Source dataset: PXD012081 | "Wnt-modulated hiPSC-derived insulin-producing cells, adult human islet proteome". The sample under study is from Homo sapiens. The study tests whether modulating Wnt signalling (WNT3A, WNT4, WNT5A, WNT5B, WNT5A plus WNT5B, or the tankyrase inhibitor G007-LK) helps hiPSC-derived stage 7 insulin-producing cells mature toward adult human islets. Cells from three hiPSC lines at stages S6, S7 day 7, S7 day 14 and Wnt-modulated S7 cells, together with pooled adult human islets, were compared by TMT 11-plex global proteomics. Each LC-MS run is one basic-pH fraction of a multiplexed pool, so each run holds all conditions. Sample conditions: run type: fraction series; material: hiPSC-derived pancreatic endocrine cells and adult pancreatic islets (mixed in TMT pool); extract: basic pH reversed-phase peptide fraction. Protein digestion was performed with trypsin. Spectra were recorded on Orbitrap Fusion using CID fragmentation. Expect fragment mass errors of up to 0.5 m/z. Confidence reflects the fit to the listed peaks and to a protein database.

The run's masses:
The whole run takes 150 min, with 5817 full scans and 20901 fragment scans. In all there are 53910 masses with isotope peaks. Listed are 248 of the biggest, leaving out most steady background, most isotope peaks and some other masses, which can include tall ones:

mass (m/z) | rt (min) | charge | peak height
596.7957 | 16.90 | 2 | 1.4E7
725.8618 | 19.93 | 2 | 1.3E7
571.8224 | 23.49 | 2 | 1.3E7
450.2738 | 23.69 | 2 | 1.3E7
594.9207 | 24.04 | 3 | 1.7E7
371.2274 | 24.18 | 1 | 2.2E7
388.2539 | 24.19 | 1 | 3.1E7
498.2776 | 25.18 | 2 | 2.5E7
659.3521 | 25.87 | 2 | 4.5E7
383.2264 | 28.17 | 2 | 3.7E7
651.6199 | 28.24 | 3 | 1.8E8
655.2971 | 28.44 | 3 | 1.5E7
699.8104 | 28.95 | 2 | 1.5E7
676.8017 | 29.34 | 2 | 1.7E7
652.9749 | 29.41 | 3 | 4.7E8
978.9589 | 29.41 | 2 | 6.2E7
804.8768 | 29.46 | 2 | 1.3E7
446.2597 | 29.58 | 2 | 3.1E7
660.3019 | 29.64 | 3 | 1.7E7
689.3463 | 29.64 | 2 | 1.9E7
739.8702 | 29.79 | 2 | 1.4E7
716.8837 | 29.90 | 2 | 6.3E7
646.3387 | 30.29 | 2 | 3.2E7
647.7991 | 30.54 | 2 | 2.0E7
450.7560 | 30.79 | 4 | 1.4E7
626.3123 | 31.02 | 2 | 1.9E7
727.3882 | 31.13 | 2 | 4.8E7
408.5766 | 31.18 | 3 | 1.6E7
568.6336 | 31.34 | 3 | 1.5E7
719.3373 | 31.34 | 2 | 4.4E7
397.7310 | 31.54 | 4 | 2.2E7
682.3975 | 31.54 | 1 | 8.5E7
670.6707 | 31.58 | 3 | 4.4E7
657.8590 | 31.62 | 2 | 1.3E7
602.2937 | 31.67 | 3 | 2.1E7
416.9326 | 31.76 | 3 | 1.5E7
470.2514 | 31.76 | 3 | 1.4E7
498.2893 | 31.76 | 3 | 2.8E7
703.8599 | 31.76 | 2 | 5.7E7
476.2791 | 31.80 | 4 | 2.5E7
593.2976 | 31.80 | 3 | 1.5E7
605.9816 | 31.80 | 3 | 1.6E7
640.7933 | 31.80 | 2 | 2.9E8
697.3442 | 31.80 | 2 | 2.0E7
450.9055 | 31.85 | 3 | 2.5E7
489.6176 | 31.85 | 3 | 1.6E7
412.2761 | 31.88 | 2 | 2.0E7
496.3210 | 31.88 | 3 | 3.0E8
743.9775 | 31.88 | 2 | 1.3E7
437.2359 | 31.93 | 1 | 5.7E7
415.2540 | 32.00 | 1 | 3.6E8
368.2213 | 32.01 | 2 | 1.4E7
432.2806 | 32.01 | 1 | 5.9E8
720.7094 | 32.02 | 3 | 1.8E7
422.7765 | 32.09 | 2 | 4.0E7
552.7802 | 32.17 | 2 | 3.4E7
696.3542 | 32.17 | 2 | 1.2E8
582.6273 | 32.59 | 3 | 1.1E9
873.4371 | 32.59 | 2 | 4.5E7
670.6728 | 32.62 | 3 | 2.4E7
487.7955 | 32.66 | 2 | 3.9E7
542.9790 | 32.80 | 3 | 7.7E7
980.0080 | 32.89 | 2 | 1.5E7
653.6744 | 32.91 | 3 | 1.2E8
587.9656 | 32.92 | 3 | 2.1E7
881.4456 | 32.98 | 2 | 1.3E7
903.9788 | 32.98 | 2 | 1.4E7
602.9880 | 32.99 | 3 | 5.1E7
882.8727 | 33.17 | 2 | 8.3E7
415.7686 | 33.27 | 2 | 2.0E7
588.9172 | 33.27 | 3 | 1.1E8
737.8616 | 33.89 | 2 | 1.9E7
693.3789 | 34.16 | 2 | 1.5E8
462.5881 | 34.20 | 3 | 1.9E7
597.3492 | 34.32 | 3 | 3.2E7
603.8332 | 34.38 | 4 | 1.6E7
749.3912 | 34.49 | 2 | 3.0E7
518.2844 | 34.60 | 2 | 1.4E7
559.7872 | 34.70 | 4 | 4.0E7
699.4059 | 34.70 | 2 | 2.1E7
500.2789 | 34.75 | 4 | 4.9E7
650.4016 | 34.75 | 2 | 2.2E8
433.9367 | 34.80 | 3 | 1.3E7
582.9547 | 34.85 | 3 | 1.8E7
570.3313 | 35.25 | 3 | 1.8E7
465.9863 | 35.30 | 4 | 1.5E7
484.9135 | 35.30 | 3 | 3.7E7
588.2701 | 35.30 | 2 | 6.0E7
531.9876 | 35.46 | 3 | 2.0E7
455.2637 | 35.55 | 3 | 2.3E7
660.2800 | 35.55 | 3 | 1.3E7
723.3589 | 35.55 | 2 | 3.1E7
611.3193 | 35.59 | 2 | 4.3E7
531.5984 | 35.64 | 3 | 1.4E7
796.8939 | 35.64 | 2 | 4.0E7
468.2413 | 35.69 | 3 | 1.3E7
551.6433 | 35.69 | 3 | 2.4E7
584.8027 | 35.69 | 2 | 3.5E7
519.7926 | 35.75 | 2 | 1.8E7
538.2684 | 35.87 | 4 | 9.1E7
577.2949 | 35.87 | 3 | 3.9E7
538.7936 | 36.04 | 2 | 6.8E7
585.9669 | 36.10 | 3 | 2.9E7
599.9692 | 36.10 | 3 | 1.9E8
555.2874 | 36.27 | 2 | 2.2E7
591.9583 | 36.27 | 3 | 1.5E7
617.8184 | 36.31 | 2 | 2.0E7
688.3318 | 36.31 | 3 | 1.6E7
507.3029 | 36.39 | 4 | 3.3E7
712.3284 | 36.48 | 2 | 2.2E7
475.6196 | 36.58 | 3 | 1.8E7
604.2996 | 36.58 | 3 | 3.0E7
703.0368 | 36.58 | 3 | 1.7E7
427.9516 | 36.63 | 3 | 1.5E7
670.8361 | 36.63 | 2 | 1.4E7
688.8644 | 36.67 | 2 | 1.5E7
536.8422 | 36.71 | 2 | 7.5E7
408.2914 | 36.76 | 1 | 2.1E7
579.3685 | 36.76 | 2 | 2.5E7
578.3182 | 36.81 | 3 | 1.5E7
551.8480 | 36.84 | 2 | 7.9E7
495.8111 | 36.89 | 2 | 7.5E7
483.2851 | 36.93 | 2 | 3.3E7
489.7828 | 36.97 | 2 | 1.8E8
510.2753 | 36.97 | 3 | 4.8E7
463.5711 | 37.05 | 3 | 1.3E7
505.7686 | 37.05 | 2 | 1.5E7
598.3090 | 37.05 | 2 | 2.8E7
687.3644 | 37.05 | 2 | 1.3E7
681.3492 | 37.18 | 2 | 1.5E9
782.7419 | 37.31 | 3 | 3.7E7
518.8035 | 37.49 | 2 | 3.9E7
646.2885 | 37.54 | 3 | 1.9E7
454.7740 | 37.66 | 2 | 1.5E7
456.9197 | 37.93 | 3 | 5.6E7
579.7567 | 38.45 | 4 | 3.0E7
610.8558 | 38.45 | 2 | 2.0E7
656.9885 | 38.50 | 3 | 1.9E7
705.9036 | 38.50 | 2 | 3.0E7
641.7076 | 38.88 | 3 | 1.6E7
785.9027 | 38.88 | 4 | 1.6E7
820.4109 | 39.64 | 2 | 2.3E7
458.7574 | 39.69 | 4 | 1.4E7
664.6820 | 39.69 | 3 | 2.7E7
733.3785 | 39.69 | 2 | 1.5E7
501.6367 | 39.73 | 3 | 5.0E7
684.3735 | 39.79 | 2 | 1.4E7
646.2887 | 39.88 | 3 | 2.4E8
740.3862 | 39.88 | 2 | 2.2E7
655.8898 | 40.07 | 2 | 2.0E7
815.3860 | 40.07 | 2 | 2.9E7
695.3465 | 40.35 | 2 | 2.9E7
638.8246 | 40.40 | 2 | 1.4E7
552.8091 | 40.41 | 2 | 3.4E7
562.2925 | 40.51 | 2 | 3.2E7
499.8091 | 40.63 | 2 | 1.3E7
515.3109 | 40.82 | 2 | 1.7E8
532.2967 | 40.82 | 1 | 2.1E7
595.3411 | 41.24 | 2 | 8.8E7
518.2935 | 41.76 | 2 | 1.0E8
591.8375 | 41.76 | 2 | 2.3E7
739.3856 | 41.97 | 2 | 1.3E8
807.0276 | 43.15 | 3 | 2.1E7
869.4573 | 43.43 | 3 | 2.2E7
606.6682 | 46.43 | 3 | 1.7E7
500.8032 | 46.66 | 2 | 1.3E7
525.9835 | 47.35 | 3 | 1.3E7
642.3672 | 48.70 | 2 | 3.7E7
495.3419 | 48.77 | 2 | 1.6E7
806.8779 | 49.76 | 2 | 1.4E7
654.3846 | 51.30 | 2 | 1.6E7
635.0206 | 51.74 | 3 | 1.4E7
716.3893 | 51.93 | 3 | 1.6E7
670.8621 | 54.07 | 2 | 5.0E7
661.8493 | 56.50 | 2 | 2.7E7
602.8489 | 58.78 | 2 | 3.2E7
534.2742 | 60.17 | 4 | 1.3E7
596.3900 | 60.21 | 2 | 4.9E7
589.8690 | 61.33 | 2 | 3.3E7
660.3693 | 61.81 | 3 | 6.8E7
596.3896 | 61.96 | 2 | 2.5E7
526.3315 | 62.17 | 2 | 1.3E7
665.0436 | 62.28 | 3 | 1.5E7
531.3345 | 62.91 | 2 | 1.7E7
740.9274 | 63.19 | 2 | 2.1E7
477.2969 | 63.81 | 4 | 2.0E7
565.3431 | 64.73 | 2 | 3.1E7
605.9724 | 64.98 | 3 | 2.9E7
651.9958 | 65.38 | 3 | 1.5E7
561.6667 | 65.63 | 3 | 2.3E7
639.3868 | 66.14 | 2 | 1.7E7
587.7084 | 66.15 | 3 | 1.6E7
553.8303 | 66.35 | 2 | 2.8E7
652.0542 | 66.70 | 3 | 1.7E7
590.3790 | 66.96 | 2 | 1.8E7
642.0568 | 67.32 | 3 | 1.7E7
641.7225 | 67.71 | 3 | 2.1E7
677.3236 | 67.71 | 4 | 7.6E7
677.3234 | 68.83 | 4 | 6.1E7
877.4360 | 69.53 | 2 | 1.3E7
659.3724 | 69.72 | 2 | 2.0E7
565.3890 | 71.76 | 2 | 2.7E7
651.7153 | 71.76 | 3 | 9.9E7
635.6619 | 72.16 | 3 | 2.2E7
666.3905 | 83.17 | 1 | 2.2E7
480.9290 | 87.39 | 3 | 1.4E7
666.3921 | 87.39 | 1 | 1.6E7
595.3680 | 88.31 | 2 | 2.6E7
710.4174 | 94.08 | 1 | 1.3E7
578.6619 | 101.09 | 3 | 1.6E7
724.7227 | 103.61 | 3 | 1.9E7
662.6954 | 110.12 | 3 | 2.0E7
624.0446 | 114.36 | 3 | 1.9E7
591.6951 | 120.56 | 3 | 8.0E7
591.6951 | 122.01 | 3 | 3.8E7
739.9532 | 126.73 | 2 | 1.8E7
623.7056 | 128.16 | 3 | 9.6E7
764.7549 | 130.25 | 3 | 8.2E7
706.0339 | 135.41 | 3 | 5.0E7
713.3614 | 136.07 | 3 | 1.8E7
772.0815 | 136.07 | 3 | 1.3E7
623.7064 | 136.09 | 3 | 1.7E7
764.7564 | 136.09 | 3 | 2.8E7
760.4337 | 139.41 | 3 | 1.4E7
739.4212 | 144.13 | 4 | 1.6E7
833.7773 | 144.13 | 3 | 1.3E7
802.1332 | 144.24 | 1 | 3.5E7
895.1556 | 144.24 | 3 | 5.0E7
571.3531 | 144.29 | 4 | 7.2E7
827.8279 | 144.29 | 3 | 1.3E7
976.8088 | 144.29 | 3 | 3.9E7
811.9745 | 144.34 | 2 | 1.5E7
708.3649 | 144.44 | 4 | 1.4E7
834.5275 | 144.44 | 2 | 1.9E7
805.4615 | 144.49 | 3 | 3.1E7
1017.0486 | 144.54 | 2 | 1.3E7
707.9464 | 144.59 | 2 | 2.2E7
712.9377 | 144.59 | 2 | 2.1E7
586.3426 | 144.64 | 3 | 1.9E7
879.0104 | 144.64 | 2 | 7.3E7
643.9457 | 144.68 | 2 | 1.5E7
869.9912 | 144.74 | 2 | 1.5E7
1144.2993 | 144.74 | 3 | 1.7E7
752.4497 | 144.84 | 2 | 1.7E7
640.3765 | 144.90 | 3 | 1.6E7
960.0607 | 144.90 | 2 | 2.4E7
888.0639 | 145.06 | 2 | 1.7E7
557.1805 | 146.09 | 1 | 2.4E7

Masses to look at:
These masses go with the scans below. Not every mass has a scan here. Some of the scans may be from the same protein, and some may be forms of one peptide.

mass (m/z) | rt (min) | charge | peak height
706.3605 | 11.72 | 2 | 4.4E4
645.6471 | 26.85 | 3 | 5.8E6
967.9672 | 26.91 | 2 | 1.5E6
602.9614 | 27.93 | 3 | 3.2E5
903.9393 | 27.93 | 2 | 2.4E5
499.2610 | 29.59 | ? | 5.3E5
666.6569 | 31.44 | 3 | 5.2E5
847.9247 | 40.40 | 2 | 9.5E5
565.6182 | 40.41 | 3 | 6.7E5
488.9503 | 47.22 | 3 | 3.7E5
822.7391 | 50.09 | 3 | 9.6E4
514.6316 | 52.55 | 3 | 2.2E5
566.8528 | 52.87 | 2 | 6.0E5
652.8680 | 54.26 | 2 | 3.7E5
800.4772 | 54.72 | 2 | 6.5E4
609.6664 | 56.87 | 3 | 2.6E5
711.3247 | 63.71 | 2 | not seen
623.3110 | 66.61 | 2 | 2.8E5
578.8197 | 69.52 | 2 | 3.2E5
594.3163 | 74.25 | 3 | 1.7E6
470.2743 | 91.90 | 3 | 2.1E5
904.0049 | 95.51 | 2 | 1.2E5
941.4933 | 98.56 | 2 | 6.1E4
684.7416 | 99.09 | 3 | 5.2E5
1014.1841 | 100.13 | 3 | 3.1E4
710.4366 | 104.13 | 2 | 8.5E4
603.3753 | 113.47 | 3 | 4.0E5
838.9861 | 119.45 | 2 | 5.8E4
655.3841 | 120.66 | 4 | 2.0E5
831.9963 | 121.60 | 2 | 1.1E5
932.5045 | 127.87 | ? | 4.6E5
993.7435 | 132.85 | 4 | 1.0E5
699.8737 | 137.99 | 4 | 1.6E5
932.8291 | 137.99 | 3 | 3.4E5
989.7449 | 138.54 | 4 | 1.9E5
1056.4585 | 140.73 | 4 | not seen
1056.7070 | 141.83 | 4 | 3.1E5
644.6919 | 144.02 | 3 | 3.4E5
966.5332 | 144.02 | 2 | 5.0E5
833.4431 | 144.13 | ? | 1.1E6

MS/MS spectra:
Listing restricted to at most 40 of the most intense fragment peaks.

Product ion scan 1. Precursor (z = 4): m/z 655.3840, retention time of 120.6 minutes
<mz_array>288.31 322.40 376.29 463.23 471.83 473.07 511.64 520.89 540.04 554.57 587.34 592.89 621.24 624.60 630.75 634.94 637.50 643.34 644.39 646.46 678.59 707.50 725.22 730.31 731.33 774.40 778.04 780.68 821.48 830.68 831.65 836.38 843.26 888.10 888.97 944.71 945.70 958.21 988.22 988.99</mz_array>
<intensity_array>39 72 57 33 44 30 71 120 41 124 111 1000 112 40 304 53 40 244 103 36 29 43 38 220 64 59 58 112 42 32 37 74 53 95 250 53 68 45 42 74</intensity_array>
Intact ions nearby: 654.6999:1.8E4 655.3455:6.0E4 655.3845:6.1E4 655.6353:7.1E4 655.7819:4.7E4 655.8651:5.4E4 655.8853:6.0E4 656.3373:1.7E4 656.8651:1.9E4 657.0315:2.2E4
Suggested sequence: (tmt)-K(tmt)K(tmt)PNISGFTDISPEELR (almost certain)
From: Nucleoporin NUP42 (NUP42, O15504)
Marked peaks: 592.89 b(10)+++ | 630.75 b(11)+++ | 888.97 b(10)++ | 643.34 y(5) | 730.31 y(6) | 554.57 b(9)+++ | 520.89 b(8)+++ | 780.68 b(8)++ | 587.34 b(1) | 644.39 y(5) isotope | 731.33 y(6) isotope | 843.26 y(7) | 944.71 b(2) | 634.94 b(5)++ | 288.31 y(2)

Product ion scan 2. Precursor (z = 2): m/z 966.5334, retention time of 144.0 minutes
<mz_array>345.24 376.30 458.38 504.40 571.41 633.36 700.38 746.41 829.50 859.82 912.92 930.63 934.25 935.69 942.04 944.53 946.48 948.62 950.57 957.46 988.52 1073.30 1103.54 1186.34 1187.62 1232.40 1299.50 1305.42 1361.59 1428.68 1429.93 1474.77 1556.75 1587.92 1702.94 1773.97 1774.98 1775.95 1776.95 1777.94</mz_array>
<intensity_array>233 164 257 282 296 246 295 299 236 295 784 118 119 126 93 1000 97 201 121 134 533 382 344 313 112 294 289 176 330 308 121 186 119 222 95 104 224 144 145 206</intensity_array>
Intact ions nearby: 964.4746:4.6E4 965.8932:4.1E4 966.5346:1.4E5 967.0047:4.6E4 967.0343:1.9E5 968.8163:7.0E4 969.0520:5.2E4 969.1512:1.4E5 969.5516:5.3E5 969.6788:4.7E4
Suggested sequence: (tmt)-DLLEEDELLEQK(tmt) (almost certain)
From: Tyrosine-protein phosphatase non-receptor type 23 (PTPN23, Q9H3S7)
Marked peaks: 944.53 b(6) | 988.52 y(6) | 1073.30 b(7) | 1103.54 y(7) | 1361.59 y(9) | 1186.34 b(8) | 1428.68 b(10) | 746.41 y(4) | 571.41 b(3) | 700.38 b(4) | 859.82 y(5) | 1232.40 y(8) | 1299.50 b(9) | 504.40 y(2) | 458.38 b(2) | 633.36 y(3) | 829.50 b(5) | 345.24 b(1) | 1587.92 y(11) | 1474.77 y(10) | 376.30 y(1) | 957.46 precursor-H2O++ | 1556.75 b(11)

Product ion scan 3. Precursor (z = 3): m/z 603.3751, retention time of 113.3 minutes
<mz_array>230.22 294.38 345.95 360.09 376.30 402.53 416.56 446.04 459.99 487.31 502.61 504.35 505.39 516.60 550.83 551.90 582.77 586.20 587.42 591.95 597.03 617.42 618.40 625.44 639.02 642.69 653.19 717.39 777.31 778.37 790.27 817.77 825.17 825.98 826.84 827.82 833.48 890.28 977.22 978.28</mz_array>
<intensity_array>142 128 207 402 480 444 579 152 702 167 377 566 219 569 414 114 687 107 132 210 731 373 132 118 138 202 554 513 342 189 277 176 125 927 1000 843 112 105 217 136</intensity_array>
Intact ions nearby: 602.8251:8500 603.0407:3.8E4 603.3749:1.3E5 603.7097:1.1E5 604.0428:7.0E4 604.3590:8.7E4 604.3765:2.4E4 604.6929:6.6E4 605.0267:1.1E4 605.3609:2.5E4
Suggested sequence: (tmt)-K(tmt)MISLC(cam)LQK(tmt) (almost certain)
From: Serine/threonine-protein kinase OSR1 (OXSR1, O95747)
Marked peaks: 459.99 b(4)++ | 416.56 b(3)++ | 516.60 b(5)++ | 504.35 y(2) | 653.19 b(7)++ | 717.39 b(8)++ | 376.30 y(1) | 360.09 b(2)++ | 617.42 y(3) | 777.31 y(4) | 505.39 y(2) isotope | 778.37 y(4) isotope | 487.31 y(2)-NH3 | 446.04 y(5)++ | 618.40 y(3) isotope | 587.42 b(1) | 294.38 b(1)++

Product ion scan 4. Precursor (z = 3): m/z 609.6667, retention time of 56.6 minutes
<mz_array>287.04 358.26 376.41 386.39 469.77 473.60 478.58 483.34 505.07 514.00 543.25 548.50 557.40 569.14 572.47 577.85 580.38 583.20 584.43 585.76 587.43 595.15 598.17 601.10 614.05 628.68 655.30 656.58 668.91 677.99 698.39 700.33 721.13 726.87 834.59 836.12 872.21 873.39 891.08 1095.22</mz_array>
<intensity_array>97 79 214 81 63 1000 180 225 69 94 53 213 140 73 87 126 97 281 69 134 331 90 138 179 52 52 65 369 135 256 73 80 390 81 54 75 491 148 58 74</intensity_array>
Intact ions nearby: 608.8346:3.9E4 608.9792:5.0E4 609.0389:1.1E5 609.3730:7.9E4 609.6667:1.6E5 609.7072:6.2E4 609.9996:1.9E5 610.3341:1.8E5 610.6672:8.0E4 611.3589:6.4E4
Suggested sequence: (tmt)-NPQMGDPGSLQPK(tmt) (almost certain)
From: Formin-binding protein 1-like (FNBP1L, Q5T0N5)
Marked peaks: 473.60 y(2) | 872.21 b(6) | 583.20 y(3)-H2O | 677.99 b(11)++ | 376.41 y(1) | 548.50 b(9)-H2O++ | 478.58 y(7)++ | 873.39 b(6) isotope | 557.40 b(9)++ | 668.91 b(11)-H2O++ | 514.00 b(8)++ | 700.33 b(4) | 569.14 b(3) | 614.05 b(10)++

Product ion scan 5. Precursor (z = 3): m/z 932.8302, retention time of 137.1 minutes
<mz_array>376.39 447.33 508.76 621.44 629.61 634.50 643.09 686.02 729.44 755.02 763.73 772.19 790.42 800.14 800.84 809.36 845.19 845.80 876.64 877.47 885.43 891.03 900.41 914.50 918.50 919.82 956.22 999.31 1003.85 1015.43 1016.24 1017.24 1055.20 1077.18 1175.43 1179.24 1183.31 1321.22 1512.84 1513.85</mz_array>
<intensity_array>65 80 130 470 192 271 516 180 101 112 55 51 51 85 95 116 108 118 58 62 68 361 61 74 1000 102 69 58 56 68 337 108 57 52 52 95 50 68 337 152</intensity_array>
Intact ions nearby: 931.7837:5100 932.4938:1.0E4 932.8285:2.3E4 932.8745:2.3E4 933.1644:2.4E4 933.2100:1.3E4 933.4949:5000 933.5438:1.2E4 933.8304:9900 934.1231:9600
Suggested sequence: (tmt)-AK(tmt)EVLEEISC(cam)YPENNDAK(tmt) (almost certain)
From: Peripheral plasma membrane protein CASK (CASK, O14936)
Marked peaks: 891.03 b(11)++ | 1016.24 y(7) | 629.61 b(7)++ | 686.02 b(8)++ | 508.76 y(7)++ | 809.36 b(10)++ | 1017.24 y(7) isotope | 729.44 b(9)++ | 1179.24 y(8) | 800.84 b(10)-NH3++ or b(10)-H2O++ | 447.33 y(2) | 956.22 y(14)++ | 376.39 y(1) | 1003.85 b(13)++ | 1175.43 b(16)++ | 790.42 y(5) | 772.19 y(5)-H2O

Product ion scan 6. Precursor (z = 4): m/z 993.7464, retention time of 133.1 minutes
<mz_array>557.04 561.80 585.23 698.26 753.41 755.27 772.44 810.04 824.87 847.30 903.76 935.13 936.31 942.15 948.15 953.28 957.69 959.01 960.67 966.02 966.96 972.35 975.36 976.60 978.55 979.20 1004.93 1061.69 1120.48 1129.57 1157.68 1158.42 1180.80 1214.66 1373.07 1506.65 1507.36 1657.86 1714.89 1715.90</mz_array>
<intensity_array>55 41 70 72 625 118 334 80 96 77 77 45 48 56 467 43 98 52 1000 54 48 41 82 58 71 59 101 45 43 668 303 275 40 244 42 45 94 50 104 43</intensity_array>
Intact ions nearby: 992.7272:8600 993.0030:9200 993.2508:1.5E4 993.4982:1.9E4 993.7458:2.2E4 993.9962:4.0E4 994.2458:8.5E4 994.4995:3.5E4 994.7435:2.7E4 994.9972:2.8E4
Suggested sequence: (tmt)-GFP(ox)GDAGLP(ox)GPP(ox)GFLGP(ox)P(ox)GPAGTP(ox)GQIDC(cam)DTDVK(tmt)R (less likely); or (tmt)-GFP(ox)GDAGLP(ox)GPP(ox)GFLGPP(ox)GP(ox)AGTP(ox)GQIDC(cam)DTDVK(tmt)R (less likely)
From: Collagen alpha-2(IV) chain (COL4A2, P08572), if the peptide is right
Marked peaks (first sequence): 960.67 b(8) | 1129.57 y(19)++ | 753.41 y(19)+++ | 948.15 y(25)+++ | 772.44 y(20)+++ or b(6)-H2O | 1157.68 y(20)++ | 1214.66 y(21)++ | 1714.89 b(16) | 1004.93 y(27)+++ | 824.87 y(12)++ | 1657.86 b(15) | 1506.65 y(27)++ | 1061.69 y(29)+++ | 1715.90 b(16) isotope | 1120.48 y(19)-H2O++ | 1373.07 y(24)++ | 561.80 y(7)++

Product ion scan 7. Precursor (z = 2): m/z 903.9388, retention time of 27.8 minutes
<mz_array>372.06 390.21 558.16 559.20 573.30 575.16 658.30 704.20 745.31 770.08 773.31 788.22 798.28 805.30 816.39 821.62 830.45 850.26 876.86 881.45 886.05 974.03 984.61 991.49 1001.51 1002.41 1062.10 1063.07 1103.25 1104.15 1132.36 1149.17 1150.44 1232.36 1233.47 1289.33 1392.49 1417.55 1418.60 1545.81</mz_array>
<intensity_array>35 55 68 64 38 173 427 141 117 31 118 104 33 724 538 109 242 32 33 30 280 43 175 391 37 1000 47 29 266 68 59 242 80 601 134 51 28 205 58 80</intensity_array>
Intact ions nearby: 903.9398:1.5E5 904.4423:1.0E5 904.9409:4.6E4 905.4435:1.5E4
Suggested sequence: (tmt)-GQGSVSASVTEGQQNE (almost certain)
From: Protein SEC13 homolog (SEC13, P55735)
Marked peaks: 1002.41 b(9) | 805.30 y(7) | 1232.36 b(11) | 816.39 b(7) | 658.30 b(5) | 991.49 y(9) | 1417.55 b(13) | 575.16 y(5) | 704.20 y(6) | 1233.47 b(11) isotope | 745.31 b(6) | 788.22 y(7)-NH3 | 1545.81 b(14) | 558.16 y(5)-NH3 | 559.20 b(4) | 1132.36 y(11)-NH3 | 1418.60 b(13) isotope | 390.21 y(3) | 372.06 y(3)-H2O | 798.28 b(7)-H2O | 1392.49 y(14)

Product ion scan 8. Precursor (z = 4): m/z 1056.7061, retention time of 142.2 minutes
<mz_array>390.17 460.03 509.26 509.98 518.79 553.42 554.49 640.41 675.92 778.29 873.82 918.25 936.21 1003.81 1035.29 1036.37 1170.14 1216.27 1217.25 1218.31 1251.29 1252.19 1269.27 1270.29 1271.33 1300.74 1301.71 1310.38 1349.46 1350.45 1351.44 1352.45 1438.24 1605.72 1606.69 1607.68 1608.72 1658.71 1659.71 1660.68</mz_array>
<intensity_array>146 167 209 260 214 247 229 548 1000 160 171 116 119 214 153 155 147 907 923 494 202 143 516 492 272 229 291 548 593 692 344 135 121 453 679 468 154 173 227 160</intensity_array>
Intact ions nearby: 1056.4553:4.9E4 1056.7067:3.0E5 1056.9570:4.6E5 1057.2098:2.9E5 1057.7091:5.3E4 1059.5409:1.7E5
Suggested sequence: (tmt)-YC(cam)PQGTVADGAPSGTGDC(cam)PDPGEVPEYPPYYQEEAGY with an M+1 precursor (about even); or (tmt)-YC(cam)PQ(deam)GTVADGAPSGTGDC(cam)PDPGEVPEYPPYYQEEAGY (less likely)
From: Calponin-2 (CNN2, Q99439), if the peptide is right
Marked peaks (first sequence): 1216.27 y(10) | 1349.46 b(11) | 1605.72 y(13) | 553.42 b(2) | 1300.74 b(24)-H2O++ | 1251.29 b(23)-H2O++ | 778.29 b(4) | 1035.29 b(7) | 936.21 b(6) | 918.25 b(6)-H2O

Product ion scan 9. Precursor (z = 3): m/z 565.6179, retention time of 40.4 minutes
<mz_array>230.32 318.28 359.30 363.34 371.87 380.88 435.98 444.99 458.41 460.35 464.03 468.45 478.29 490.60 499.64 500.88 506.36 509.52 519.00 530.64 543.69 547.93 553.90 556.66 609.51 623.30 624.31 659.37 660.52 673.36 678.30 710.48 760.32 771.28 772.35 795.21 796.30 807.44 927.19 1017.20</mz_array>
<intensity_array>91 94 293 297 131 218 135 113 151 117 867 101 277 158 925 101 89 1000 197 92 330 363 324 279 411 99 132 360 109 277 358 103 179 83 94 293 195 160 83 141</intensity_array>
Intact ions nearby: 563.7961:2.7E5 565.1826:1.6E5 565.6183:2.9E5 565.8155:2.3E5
Suggested sequence: (tmt)-SNEVTQEISDSTR (almost certain)
From: Mitogen-activated protein kinase kinase kinase kinase 3 (MAP4K3, Q8IVH8)
Marked peaks: 509.52 b(7)++ | 609.51 b(9)++ | 659.37 b(4) | 678.30 y(6) | 363.34 y(3) | 478.29 y(4) | 519.00 y(9)++ | 760.32 b(5) | 807.44 y(7) | 435.98 b(6)-H2O++ | 444.99 b(6)++ | 660.52 b(4) isotope | 710.48 b(11)++ | 468.45 y(8)++

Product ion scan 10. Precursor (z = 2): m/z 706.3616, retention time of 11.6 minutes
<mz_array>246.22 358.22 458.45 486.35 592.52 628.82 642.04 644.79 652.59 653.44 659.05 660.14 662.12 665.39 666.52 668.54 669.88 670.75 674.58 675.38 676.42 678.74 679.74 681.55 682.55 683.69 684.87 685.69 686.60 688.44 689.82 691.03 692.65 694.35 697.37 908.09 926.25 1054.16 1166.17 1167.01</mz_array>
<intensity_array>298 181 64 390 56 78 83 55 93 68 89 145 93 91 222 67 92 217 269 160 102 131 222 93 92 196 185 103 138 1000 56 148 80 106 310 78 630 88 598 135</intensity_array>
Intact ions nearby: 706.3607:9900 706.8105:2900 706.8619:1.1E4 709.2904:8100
Suggested sequence: (tmt)-QQPPGNEADAR (highly likely)
From: GPI ethanolamine phosphate transferase 3, catalytic subunit (PIGO, Q8TEQ8)
Marked peaks: 926.25 y(9) | 486.35 b(2) | 697.37 precursor-H2O++ | 246.22 y(2) | 358.22 b(1) | 652.59 a(4) | 458.45 a(2)

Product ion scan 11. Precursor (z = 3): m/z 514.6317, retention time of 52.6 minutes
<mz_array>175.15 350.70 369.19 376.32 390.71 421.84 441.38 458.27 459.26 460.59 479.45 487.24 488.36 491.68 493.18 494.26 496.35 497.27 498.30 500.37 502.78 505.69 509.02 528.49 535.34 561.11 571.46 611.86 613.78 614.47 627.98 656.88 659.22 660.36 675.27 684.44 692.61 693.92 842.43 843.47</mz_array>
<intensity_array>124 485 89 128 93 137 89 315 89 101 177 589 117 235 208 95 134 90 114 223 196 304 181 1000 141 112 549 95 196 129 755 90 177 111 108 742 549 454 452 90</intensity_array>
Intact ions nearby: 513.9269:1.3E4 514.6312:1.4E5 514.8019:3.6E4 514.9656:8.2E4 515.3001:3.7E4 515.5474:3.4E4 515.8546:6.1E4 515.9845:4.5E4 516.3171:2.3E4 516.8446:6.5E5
Suggested sequence: (tmt)-QEGRPMVNLIR (almost certain)
From: Arylsulfatase K (ARSK, Q6UWY0)
Marked peaks: 528.49 y(9)++ | 627.98 b(9)++ | 684.44 b(10)++ | 487.24 b(2) | 571.46 b(8)++ | 350.70 b(4)++ | 842.43 y(7) | 509.02 precursor-H2O+++ | 421.84 y(7)++ | 614.47 y(5) | 175.15 y(1) | 488.36 b(2) isotope | 498.30 y(4)-NH3 | 843.47 y(7) isotope

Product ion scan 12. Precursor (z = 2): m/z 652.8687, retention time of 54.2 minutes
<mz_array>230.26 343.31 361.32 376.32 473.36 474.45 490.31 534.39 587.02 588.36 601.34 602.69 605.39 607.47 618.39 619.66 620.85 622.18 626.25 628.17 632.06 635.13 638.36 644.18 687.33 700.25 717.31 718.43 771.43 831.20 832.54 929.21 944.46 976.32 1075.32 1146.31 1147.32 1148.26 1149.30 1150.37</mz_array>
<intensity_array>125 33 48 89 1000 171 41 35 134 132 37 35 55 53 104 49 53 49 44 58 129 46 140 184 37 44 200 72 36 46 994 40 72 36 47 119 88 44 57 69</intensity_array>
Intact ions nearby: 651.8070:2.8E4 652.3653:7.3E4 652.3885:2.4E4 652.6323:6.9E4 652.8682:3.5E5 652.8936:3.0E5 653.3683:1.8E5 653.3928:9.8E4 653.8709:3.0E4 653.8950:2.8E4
Suggested sequence: (tmt)-LC(cam)VDDPK(tmt) (highly likely)
From: Plexin-A1 (PLXNA1, Q9UIW2)
Marked peaks: 473.36 y(2) | 832.54 b(5) | 717.31 b(4) | 644.18 precursor-H2O++ | 474.45 y(2) isotope | 588.36 y(3) | 376.32 y(1) | 718.43 b(4) isotope | 944.46 y(6)-H2O | 343.31 b(1)

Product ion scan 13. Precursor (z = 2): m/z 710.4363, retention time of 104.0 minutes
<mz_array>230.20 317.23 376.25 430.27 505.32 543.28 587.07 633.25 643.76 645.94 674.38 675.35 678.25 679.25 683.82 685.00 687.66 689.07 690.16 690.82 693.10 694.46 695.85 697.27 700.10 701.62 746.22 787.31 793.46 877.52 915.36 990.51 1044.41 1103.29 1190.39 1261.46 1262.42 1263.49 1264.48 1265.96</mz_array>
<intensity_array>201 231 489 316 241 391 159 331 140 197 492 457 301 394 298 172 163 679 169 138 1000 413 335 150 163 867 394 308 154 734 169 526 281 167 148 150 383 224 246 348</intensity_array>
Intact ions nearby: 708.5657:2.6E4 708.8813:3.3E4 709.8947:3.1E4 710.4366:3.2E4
Suggested sequence: (tmt)-SIIMLQEK(tmt) (almost certain)
From: Rap guanine nucleotide exchange factor 1 (RAPGEF1, Q13905)
Marked peaks: 701.62 precursor-H2O++ | 877.52 y(5) | 990.51 y(6) | 674.38 b(4) | 376.25 y(1) | 746.22 y(4) | 543.28 b(3) | 633.25 y(3) | 430.27 b(2) | 787.31 b(5) | 1044.41 b(7) | 505.32 y(2) | 317.23 b(1) | 915.36 b(6)

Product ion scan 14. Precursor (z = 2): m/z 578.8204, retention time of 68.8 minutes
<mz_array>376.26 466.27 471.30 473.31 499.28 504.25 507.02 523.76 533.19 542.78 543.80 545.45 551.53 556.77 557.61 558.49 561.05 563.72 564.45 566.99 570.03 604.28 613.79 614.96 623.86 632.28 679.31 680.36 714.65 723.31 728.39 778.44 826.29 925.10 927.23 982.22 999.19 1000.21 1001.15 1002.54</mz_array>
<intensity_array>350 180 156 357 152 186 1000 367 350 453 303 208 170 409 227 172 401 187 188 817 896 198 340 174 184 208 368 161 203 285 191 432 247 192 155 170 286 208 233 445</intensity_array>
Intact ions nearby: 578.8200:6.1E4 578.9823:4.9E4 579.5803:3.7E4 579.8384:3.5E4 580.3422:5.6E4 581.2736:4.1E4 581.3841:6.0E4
Suggested sequence: (tmt)-TFSNVFGR (highly likely)
From: Lysine-specific demethylase 3B (KDM3B, Q7LBC6)
Marked peaks: 570.03 precursor-H2O++ | 778.44 b(5) | 679.31 y(6) | 826.29 y(7) | 680.36 y(6) isotope

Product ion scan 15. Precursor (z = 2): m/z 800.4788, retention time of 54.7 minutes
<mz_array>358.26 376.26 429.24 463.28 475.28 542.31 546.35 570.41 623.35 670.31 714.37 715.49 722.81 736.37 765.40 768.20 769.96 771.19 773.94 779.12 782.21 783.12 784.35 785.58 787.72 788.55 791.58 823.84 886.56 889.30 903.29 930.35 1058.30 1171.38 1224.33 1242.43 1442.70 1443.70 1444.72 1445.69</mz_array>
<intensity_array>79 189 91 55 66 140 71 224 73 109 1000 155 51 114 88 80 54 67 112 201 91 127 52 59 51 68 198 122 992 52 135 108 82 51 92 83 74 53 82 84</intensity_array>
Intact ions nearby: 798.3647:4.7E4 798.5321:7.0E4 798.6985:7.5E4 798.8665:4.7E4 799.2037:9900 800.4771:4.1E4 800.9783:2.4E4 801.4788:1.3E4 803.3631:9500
Suggested sequence: (tmt)-QALQTDPAAVK(tmt) (almost certain)
From: Unconventional myosin-IXb (MYO9B, Q13459)
Marked peaks: 714.37 y(5) | 886.56 b(6) | 791.58 precursor-H2O++ | 376.26 y(1) | 715.49 y(5) isotope | 542.31 b(3) | 670.31 b(4) | 930.35 y(7) | 429.24 b(2) | 1242.43 y(10) | 1058.30 y(8) | 546.35 y(3) | 771.19 b(5) | 475.28 y(2)

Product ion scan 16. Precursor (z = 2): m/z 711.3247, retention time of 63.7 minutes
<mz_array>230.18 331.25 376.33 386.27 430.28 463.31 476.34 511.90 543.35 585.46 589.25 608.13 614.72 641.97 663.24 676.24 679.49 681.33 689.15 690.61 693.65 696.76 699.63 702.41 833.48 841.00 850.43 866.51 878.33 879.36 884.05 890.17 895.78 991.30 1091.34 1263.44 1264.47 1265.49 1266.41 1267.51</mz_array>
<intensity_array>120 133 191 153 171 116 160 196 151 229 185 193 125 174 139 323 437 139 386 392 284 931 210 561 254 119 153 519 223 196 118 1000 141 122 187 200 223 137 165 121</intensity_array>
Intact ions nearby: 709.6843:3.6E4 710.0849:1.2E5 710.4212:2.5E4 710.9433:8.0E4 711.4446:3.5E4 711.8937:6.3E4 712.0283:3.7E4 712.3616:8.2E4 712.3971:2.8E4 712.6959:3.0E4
Suggested sequence: no confident match

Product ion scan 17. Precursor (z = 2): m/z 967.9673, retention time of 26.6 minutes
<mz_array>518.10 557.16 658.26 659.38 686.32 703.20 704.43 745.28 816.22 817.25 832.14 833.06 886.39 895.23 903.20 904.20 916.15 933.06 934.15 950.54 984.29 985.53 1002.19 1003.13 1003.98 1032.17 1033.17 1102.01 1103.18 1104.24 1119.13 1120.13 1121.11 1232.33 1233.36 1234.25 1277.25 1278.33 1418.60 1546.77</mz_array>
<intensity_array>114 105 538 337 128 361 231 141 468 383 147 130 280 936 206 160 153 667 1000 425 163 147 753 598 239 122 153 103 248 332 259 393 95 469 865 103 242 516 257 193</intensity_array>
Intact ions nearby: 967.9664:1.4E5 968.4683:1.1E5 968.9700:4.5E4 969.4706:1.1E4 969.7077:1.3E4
Against scan 7, this peptide measures about 128.06 Da heavier. Recurring here: that scan's b(5), b(6), b(7), b(9) and b(11). Moved by the same mass: scan 7's y(3) to 518.10 (y(4) here), y(5) to 703.20 (y(6) here), y(6) to 832.14 (y(7) here), y(7) to 933.06 (y(8) here), y(9) to 1119.13 (y(10) here).
Suggested sequence: (tmt)-GQGSVSASVTEGQQNEQ (almost certain)
From: Protein SEC13 homolog (SEC13, P55735)
Marked peaks: 1002.19 b(9) | 933.06 y(8) | 1003.13 b(9) isotope | 658.26 b(5) | 1232.33 b(11) | 816.22 b(7) | 703.20 y(6) | 1119.13 y(10) | 1103.18 b(10) | 1277.25 y(12) | 903.20 b(8) | 984.29 b(9)-H2O | 916.15 y(8)-NH3 | 832.14 y(7) | 745.28 b(6) | 1032.17 y(9) | 518.10 y(4)

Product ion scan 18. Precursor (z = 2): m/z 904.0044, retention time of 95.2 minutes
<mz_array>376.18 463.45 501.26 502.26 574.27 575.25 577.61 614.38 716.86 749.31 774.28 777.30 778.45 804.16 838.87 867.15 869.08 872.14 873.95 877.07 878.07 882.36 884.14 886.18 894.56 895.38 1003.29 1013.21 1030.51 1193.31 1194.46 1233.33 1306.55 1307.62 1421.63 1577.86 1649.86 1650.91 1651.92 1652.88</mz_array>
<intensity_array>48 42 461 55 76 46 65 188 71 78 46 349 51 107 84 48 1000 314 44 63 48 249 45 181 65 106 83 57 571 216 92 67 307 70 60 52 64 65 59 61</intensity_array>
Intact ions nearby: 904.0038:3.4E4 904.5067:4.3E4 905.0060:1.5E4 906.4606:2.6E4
Suggested sequence: (tmt)-GVDIYPENLNSK(tmt) (almost certain)
From: Synaptotagmin-4 (SYT4, Q9H2B2)
Marked peaks: 1030.51 y(7) | 501.26 b(3) | 777.30 b(5) | 1306.55 y(9) | 1193.31 y(8) | 614.38 b(4) | 804.16 y(5) | 1194.46 y(8) isotope | 1003.29 b(7) | 749.31 a(5) | 1307.62 y(9) isotope | 1421.63 y(10) | 502.26 b(3) isotope | 778.45 b(5) isotope | 376.18 y(1)

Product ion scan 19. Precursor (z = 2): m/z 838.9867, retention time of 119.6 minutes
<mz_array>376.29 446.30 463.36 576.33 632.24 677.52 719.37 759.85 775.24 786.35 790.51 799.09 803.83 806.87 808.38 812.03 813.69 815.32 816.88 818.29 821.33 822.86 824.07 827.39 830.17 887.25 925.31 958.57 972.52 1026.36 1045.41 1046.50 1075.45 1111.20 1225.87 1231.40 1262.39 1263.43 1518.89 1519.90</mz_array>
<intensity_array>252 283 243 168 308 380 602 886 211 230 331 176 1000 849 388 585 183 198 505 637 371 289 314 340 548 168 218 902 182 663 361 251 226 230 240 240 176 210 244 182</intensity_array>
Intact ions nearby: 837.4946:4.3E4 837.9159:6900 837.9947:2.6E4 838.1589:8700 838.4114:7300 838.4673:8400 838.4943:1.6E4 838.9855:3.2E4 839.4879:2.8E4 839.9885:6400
Suggested sequence: (tmt)-SQ(deam)WSPALTISK(tmt) (almost certain)
From: Ubiquitin-conjugating enzyme E2 D2 (UBE2D2, P62837) (or a close relative)
Marked peaks: 958.57 y(7) | 719.37 b(4) | 830.17 precursor-H2O++ | 677.52 y(4) | 1045.41 y(8) | 790.51 y(5) | 632.24 b(3) | 446.30 b(2) | 376.29 y(1) | 1046.50 y(8) isotope | 463.36 y(2) | 972.52 a(7) | 576.33 y(3) | 887.25 b(6)

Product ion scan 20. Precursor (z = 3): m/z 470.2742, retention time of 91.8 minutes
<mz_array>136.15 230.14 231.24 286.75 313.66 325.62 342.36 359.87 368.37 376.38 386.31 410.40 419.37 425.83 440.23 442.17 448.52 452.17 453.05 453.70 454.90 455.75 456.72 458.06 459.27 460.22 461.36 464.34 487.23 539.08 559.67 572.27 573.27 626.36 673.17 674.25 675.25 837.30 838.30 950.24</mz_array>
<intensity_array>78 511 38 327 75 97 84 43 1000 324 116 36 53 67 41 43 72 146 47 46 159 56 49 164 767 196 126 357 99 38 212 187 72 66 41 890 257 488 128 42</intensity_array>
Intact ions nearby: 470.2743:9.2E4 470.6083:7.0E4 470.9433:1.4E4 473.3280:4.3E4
Suggested sequence: (tmt)-EVTMELTK(tmt) (about even)
From: Protein tweety homolog 2 (TTYH2, Q9BSA4), if the peptide is right
Marked peaks: 464.34 precursor-H2O+++ | 376.38 y(1) | 458.06 b(6)-H2O++ or b(2) | 425.83 y(5)++ | 440.23 b(2)-H2O | 410.40 b(5)++

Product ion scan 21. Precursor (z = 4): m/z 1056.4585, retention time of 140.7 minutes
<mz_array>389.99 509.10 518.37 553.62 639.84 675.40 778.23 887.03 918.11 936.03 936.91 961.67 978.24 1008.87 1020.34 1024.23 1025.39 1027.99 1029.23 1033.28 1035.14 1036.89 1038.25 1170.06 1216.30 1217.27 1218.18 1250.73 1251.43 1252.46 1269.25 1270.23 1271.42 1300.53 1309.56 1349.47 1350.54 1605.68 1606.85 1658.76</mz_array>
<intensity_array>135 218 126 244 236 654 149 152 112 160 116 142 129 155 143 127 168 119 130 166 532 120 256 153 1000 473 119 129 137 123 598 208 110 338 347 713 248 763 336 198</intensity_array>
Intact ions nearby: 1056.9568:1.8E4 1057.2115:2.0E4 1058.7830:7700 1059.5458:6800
Suggested sequence: (tmt)-YC(cam)PQGTVADGAPSGTGDC(cam)PDPGEVPEYPPYYQEEAGY (about even)
From: Calponin-2 (CNN2, Q99439), if the peptide is right
Marked peaks: 1216.30 y(10) | 1605.68 y(13) | 1349.47 b(11) | 1035.14 b(7) | 1217.27 y(10) isotope | 1309.56 b(24)++ | 1300.53 b(24)-H2O++ | 1606.85 y(13) isotope | 1350.54 b(11) isotope | 553.62 b(8)++ | 639.84 b(10)++ | 778.23 b(4) | 518.37 b(7)++

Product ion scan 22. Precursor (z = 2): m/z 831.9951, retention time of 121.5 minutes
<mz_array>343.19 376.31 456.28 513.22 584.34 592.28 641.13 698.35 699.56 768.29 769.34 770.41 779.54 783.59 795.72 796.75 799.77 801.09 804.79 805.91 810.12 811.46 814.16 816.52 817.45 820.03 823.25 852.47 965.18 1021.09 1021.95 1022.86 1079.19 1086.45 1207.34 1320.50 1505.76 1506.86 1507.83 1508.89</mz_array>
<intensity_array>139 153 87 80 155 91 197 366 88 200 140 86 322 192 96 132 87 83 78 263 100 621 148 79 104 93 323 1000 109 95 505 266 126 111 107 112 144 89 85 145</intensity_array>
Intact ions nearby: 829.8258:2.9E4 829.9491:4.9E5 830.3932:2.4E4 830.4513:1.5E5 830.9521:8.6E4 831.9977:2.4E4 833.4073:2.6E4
Suggested sequence: (tmt)-LLQNLPYSEK(tmt) (almost certain)
From: Structural maintenance of chromosomes protein 5 (SMC5, Q8IY18)
Marked peaks: 852.47 y(5) | 811.46 b(5) | 698.35 b(4) | 823.25 precursor-H2O++ | 584.34 b(3) | 376.31 y(1) | 343.19 b(1) | 1320.50 y(9) | 1207.34 y(8) | 592.28 y(3) | 456.28 b(2)

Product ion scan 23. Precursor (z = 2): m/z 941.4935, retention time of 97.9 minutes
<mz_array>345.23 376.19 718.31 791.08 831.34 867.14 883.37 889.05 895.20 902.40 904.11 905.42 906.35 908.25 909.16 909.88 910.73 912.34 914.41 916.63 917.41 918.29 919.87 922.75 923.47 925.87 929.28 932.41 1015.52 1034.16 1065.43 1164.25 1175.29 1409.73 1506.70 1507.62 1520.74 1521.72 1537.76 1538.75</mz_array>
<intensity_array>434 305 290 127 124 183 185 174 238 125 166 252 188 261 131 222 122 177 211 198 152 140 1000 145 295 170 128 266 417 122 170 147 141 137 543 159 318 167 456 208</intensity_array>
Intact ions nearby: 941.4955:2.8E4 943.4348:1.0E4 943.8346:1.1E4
Suggested sequence: (tmt)-N(deam)QSFC(cam)PTVNLDK(tmt) (highly likely); or (tmt)-NQ(deam)SFC(cam)PTVNLDK(tmt) (less likely)
From: Large ribosomal subunit protein uL15 (RPL27A, P46776)
Marked peaks (first sequence): 1506.70 b(11) | 1537.76 y(11) | 345.23 b(1) | 1015.52 y(7) | 1520.74 y(11)-NH3 | 376.19 y(1) | 718.31 y(4) | 932.41 precursor-H2O++ | 1538.75 y(11) isotope | 1065.43 b(7) | 1521.72 y(11)-NH3 isotope | 1507.62 b(11) isotope | 1409.73 y(10)

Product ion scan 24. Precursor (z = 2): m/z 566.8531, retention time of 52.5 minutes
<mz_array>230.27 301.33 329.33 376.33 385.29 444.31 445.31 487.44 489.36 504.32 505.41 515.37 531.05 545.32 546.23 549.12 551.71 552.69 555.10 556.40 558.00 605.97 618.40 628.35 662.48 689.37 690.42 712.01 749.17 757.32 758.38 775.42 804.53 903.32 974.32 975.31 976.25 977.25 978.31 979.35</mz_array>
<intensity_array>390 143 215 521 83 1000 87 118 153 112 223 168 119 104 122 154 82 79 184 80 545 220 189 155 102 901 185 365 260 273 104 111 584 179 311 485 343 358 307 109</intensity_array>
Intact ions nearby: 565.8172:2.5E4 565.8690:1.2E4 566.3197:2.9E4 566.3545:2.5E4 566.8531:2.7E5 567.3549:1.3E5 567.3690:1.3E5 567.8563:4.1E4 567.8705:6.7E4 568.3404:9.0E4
Suggested sequence: (tmt)-TIASSRLR (highly likely)
From: Transcriptional enhancer factor TEF-5 (TEAD3, Q99594)
Marked peaks: 444.31 y(3) or b(2) | 689.37 y(6) | 558.00 precursor-H2O++ | 618.40 y(5) | 690.42 y(6) isotope | 515.37 b(3) | 487.44 a(3)

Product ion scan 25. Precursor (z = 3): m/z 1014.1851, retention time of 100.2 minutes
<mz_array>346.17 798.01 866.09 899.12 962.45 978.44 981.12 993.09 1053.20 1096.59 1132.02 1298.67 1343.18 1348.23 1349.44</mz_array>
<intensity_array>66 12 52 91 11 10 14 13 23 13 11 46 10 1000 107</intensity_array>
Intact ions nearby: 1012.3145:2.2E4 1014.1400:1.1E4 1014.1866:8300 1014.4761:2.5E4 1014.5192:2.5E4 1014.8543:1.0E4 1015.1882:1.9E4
Suggested sequence: (tmt)-VAPAPAAADAEVEQTDAESK(tmt)DAVPTE (about even)
From: A-kinase anchor protein 8 (AKAP8, O43823), if the peptide is right
Marked peaks: 1348.23 b(23)++ | 346.17 y(3) | 866.09 y(14)-H2O++ | 1298.67 b(22)++

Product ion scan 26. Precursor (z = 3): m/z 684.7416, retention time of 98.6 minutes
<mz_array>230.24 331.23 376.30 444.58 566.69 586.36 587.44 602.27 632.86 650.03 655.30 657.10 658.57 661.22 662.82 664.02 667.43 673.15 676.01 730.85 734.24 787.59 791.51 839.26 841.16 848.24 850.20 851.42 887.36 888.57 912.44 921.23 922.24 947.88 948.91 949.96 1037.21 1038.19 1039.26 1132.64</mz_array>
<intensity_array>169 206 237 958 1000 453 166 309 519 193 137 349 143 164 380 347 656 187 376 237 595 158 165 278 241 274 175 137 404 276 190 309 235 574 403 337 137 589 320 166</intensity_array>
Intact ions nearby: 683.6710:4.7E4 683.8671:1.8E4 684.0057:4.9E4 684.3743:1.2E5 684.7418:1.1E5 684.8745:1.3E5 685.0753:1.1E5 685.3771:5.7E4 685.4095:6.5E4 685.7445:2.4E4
Suggested sequence: (tmt)-QLDTYAPFPGK(tmt)K(tmt) (almost certain)
From: Nuclear pore complex protein Nup205 (NUP205, Q92621)
Marked peaks: 566.69 y(6)++ | 734.24 y(9)++ | 586.36 b(3) | 887.36 y(4) | 602.27 y(7)++ | 921.23 b(6) | 839.26 b(11)++ or y(11)-H2O++ | 848.24 y(11)++ | 376.30 y(1) | 850.20 b(5) | 587.44 b(3) isotope | 791.51 y(10)++

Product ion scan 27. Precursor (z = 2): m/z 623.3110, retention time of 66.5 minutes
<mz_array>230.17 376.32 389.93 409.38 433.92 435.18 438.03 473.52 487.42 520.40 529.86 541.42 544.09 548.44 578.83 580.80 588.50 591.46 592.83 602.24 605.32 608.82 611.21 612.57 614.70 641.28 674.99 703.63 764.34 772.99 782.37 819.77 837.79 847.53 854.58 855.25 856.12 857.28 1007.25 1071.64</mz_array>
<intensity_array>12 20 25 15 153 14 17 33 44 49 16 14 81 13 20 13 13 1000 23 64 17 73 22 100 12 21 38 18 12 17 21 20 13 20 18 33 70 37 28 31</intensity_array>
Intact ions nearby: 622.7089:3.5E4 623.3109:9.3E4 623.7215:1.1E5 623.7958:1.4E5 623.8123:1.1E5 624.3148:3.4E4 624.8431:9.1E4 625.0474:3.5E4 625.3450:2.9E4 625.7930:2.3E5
Suggested sequence: no peptide assigned

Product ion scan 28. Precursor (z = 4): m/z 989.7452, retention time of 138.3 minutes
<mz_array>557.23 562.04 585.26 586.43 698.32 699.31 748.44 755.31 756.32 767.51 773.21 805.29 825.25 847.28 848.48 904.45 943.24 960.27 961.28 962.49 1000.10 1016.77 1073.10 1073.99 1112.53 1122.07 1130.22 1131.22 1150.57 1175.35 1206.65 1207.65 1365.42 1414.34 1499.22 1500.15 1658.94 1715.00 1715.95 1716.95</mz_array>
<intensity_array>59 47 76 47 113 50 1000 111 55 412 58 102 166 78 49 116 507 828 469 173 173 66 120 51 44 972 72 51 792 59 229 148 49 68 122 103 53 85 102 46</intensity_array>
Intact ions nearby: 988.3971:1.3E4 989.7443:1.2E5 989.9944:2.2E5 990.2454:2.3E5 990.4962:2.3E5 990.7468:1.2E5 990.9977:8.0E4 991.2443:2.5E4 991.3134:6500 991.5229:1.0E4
Suggested sequence: (tmt)-GFP(ox)GDAGLP(ox)GPP(ox)GFLGPP(ox)GPAGTP(ox)GQIDC(cam)DTDVK(tmt)R (less likely)
From: Collagen alpha-2(IV) chain (COL4A2, P08572), if the peptide is right
Marked peaks: 748.44 y(19)+++ | 960.27 b(8) | 943.24 y(25)+++ or b(8)-NH3 | 961.28 b(8) isotope | 1206.65 y(21)++ | 825.25 y(12)++ | 1499.22 y(27)++ | 1073.10 y(18)++ | 1130.22 b(10) | 1016.77 y(17)++ | 1131.22 b(10) isotope | 1365.42 y(24)++

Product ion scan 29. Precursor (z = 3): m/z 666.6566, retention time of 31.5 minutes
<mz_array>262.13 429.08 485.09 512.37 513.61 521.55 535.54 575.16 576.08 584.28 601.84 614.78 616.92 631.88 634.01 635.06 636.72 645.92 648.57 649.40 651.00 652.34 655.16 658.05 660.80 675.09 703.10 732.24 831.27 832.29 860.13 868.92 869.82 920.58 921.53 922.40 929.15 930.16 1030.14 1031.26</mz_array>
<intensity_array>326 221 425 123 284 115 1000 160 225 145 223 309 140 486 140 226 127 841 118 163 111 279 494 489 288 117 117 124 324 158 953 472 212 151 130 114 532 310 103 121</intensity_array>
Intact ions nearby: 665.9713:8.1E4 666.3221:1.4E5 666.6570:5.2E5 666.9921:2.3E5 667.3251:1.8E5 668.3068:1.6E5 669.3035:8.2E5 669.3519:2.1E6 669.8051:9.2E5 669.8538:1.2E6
Suggested sequence: (tmt)-AC(cam)DGVVHTPAEPTGDSR (almost certain)
From: Uncharacterized protein C2orf72 (C2orf72, A6NCS6)
Marked peaks: 535.54 b(8)++ | 929.15 y(9) | 631.88 y(6) | 868.92 b(15)++ | 485.09 b(7)++ | 262.13 y(2) | 831.27 b(6) | 930.16 y(9) isotope | 660.80 precursor-H2O+++ | 576.08 b(3) | 584.28 y(11)++ or b(9)++ | 634.01 y(12)++ | 732.24 b(5) or b(12)++

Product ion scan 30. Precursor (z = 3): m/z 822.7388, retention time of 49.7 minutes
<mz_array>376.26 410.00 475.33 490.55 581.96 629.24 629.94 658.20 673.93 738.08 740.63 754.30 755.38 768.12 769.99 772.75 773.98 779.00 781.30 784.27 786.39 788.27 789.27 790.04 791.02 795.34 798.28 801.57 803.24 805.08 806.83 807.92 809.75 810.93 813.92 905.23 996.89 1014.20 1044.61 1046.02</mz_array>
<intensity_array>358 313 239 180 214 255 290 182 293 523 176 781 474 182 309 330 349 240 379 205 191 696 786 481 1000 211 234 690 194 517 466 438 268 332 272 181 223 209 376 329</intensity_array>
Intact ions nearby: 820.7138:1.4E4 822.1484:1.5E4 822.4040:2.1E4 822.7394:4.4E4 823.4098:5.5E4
Suggested sequence: (tmt)-AMHQAQTMEGC(cam)SSPM(ox)VVK(tmt) (highly likely)
From: CUGBP Elav-like family member 1 (CELF1, Q92879)
Marked peaks: 738.08 b(11)++ | 781.30 b(12)++ | 376.26 y(1) | 1046.02 b(17)++ | 410.00 y(5)++ | 629.24 b(9)++ | 475.33 y(2) | 996.89 b(16)++ | 658.20 b(10)++

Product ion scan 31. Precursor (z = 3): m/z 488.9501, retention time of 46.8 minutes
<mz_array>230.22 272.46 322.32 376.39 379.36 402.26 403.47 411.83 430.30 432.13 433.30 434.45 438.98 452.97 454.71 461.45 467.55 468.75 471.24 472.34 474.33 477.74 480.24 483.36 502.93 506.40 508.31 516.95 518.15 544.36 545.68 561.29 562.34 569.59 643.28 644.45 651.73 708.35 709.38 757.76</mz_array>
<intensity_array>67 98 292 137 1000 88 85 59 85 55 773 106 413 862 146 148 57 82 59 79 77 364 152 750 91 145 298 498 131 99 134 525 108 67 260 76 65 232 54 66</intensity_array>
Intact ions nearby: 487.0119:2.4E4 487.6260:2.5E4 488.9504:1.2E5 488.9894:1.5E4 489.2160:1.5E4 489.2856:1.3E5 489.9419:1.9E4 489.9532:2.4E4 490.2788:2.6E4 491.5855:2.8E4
Suggested sequence: (tmt)-YLHNFQGK(tmt) (almost certain)
From: Histone acetyltransferase KAT7 (KAT7, O95251)
Marked peaks: 379.36 b(4)++ | 452.97 b(5)++ | 433.30 y(2) | 483.36 precursor-H2O+++ | 561.29 y(3) | 516.95 b(6)++ | 322.32 b(3)++ | 643.28 b(3) | 708.35 y(4) | 480.24 y(6)++ | 506.40 b(2) | 376.39 y(1) | 545.68 b(7)++ | 562.34 y(3) isotope | 434.45 y(2) isotope | 544.36 y(3)-NH3 | 644.45 b(3) isotope | 411.83 y(5)++ | 709.38 y(4) isotope

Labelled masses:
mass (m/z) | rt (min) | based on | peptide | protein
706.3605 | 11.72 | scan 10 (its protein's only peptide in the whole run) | (tmt)-QQPPGNEADAR | PIGO (rests on one peptide)
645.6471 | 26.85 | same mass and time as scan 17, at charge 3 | (tmt)-GQGSVSASVTEGQQNEQ | SEC13
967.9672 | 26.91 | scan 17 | (tmt)-GQGSVSASVTEGQQNEQ | SEC13
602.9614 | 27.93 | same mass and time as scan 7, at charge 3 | (tmt)-GQGSVSASVTEGQQNE | SEC13
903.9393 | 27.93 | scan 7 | (tmt)-GQGSVSASVTEGQQNE | SEC13
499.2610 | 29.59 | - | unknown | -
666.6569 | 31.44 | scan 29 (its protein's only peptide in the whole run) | (tmt)-AC(cam)DGVVHTPAEPTGDSR | C2orf72 (rests on one peptide)
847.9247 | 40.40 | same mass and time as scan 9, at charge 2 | (tmt)-SNEVTQEISDSTR | MAP4K3
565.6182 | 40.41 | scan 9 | (tmt)-SNEVTQEISDSTR | MAP4K3
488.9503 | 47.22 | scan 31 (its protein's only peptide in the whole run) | (tmt)-YLHNFQGK(tmt) | KAT7 (rests on one peptide)
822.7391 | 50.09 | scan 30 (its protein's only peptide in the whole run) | (tmt)-AMHQAQTMEGC(cam)SSPM(ox)VVK(tmt) | CELF1 (rests on one peptide)
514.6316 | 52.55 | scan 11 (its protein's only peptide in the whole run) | (tmt)-QEGRPMVNLIR | ARSK (rests on one peptide)
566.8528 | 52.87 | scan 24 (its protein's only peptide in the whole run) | (tmt)-TIASSRLR | TEAD3 (rests on one peptide)
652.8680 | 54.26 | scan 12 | (tmt)-LC(cam)VDDPK(tmt) | PLXNA1
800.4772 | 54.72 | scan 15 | (tmt)-QALQTDPAAVK(tmt) | MYO9B
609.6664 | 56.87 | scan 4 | (tmt)-NPQMGDPGSLQPK(tmt) | FNBP1L
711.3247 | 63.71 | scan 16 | unknown | -
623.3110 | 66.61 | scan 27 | unknown | -
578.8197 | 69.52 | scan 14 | (tmt)-TFSNVFGR | KDM3B
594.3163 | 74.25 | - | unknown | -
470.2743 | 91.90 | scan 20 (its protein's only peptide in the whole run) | (tmt)-EVTMELTK(tmt) (only a guess) | TTYH2, if the peptide is right (rests on one peptide)
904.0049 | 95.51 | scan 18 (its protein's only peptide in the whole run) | (tmt)-GVDIYPENLNSK(tmt) | SYT4 (rests on one peptide)
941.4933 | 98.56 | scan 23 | (tmt)-N(deam)QSFC(cam)PTVNLDK(tmt) (site uncertain) | RPL27A
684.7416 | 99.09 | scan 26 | (tmt)-QLDTYAPFPGK(tmt)K(tmt) | NUP205
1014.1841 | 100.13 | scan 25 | (tmt)-VAPAPAAADAEVEQTDAESK(tmt)DAVPTE (uncertain) | AKAP8, if the peptide is right
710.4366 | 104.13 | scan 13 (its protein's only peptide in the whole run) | (tmt)-SIIMLQEK(tmt) | RAPGEF1 (rests on one peptide)
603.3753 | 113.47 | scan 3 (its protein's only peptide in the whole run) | (tmt)-K(tmt)MISLC(cam)LQK(tmt) | OXSR1 (rests on one peptide)
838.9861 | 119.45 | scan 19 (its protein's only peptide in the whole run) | (tmt)-SQ(deam)WSPALTISK(tmt) | UBE2D2 (or a close relative) (rests on one peptide)
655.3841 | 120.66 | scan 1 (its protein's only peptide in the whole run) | (tmt)-K(tmt)K(tmt)PNISGFTDISPEELR | NUP42 (rests on one peptide)
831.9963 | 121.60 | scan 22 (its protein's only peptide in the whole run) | (tmt)-LLQNLPYSEK(tmt) | SMC5 (rests on one peptide)
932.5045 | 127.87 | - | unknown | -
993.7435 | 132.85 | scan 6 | (tmt)-GFP(ox)GDAGLP(ox)GPP(ox)GFLGP(ox)P(ox)GPAGTP(ox)GQIDC(cam)DTDVK(tmt)R (only a guess) | COL4A2, if the peptide is right
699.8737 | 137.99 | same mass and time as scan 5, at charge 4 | (tmt)-AK(tmt)EVLEEISC(cam)YPENNDAK(tmt) | CASK
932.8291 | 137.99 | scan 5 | (tmt)-AK(tmt)EVLEEISC(cam)YPENNDAK(tmt) | CASK
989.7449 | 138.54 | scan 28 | (tmt)-GFP(ox)GDAGLP(ox)GPP(ox)GFLGPP(ox)GPAGTP(ox)GQIDC(cam)DTDVK(tmt)R (only a guess) | COL4A2, if the peptide is right
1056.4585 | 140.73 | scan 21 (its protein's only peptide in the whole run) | (tmt)-YC(cam)PQGTVADGAPSGTGDC(cam)PDPGEVPEYPPYYQEEAGY (uncertain) | CNN2, if the peptide is right (rests on one peptide)
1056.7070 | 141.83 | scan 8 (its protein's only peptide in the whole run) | (tmt)-YC(cam)PQGTVADGAPSGTGDC(cam)PDPGEVPEYPPYYQEEAGY with an M+1 precursor (uncertain) | CNN2, if the peptide is right (rests on one peptide)
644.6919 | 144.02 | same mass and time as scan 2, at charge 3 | (tmt)-DLLEEDELLEQK(tmt) | PTPN23
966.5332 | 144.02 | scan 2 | (tmt)-DLLEEDELLEQK(tmt) | PTPN23
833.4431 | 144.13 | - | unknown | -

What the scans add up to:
- Scans 7 and 17: 2 peptides of Protein SEC13 homolog (SEC13, P55735). These scans cover residues 306-322 of its 322 residues.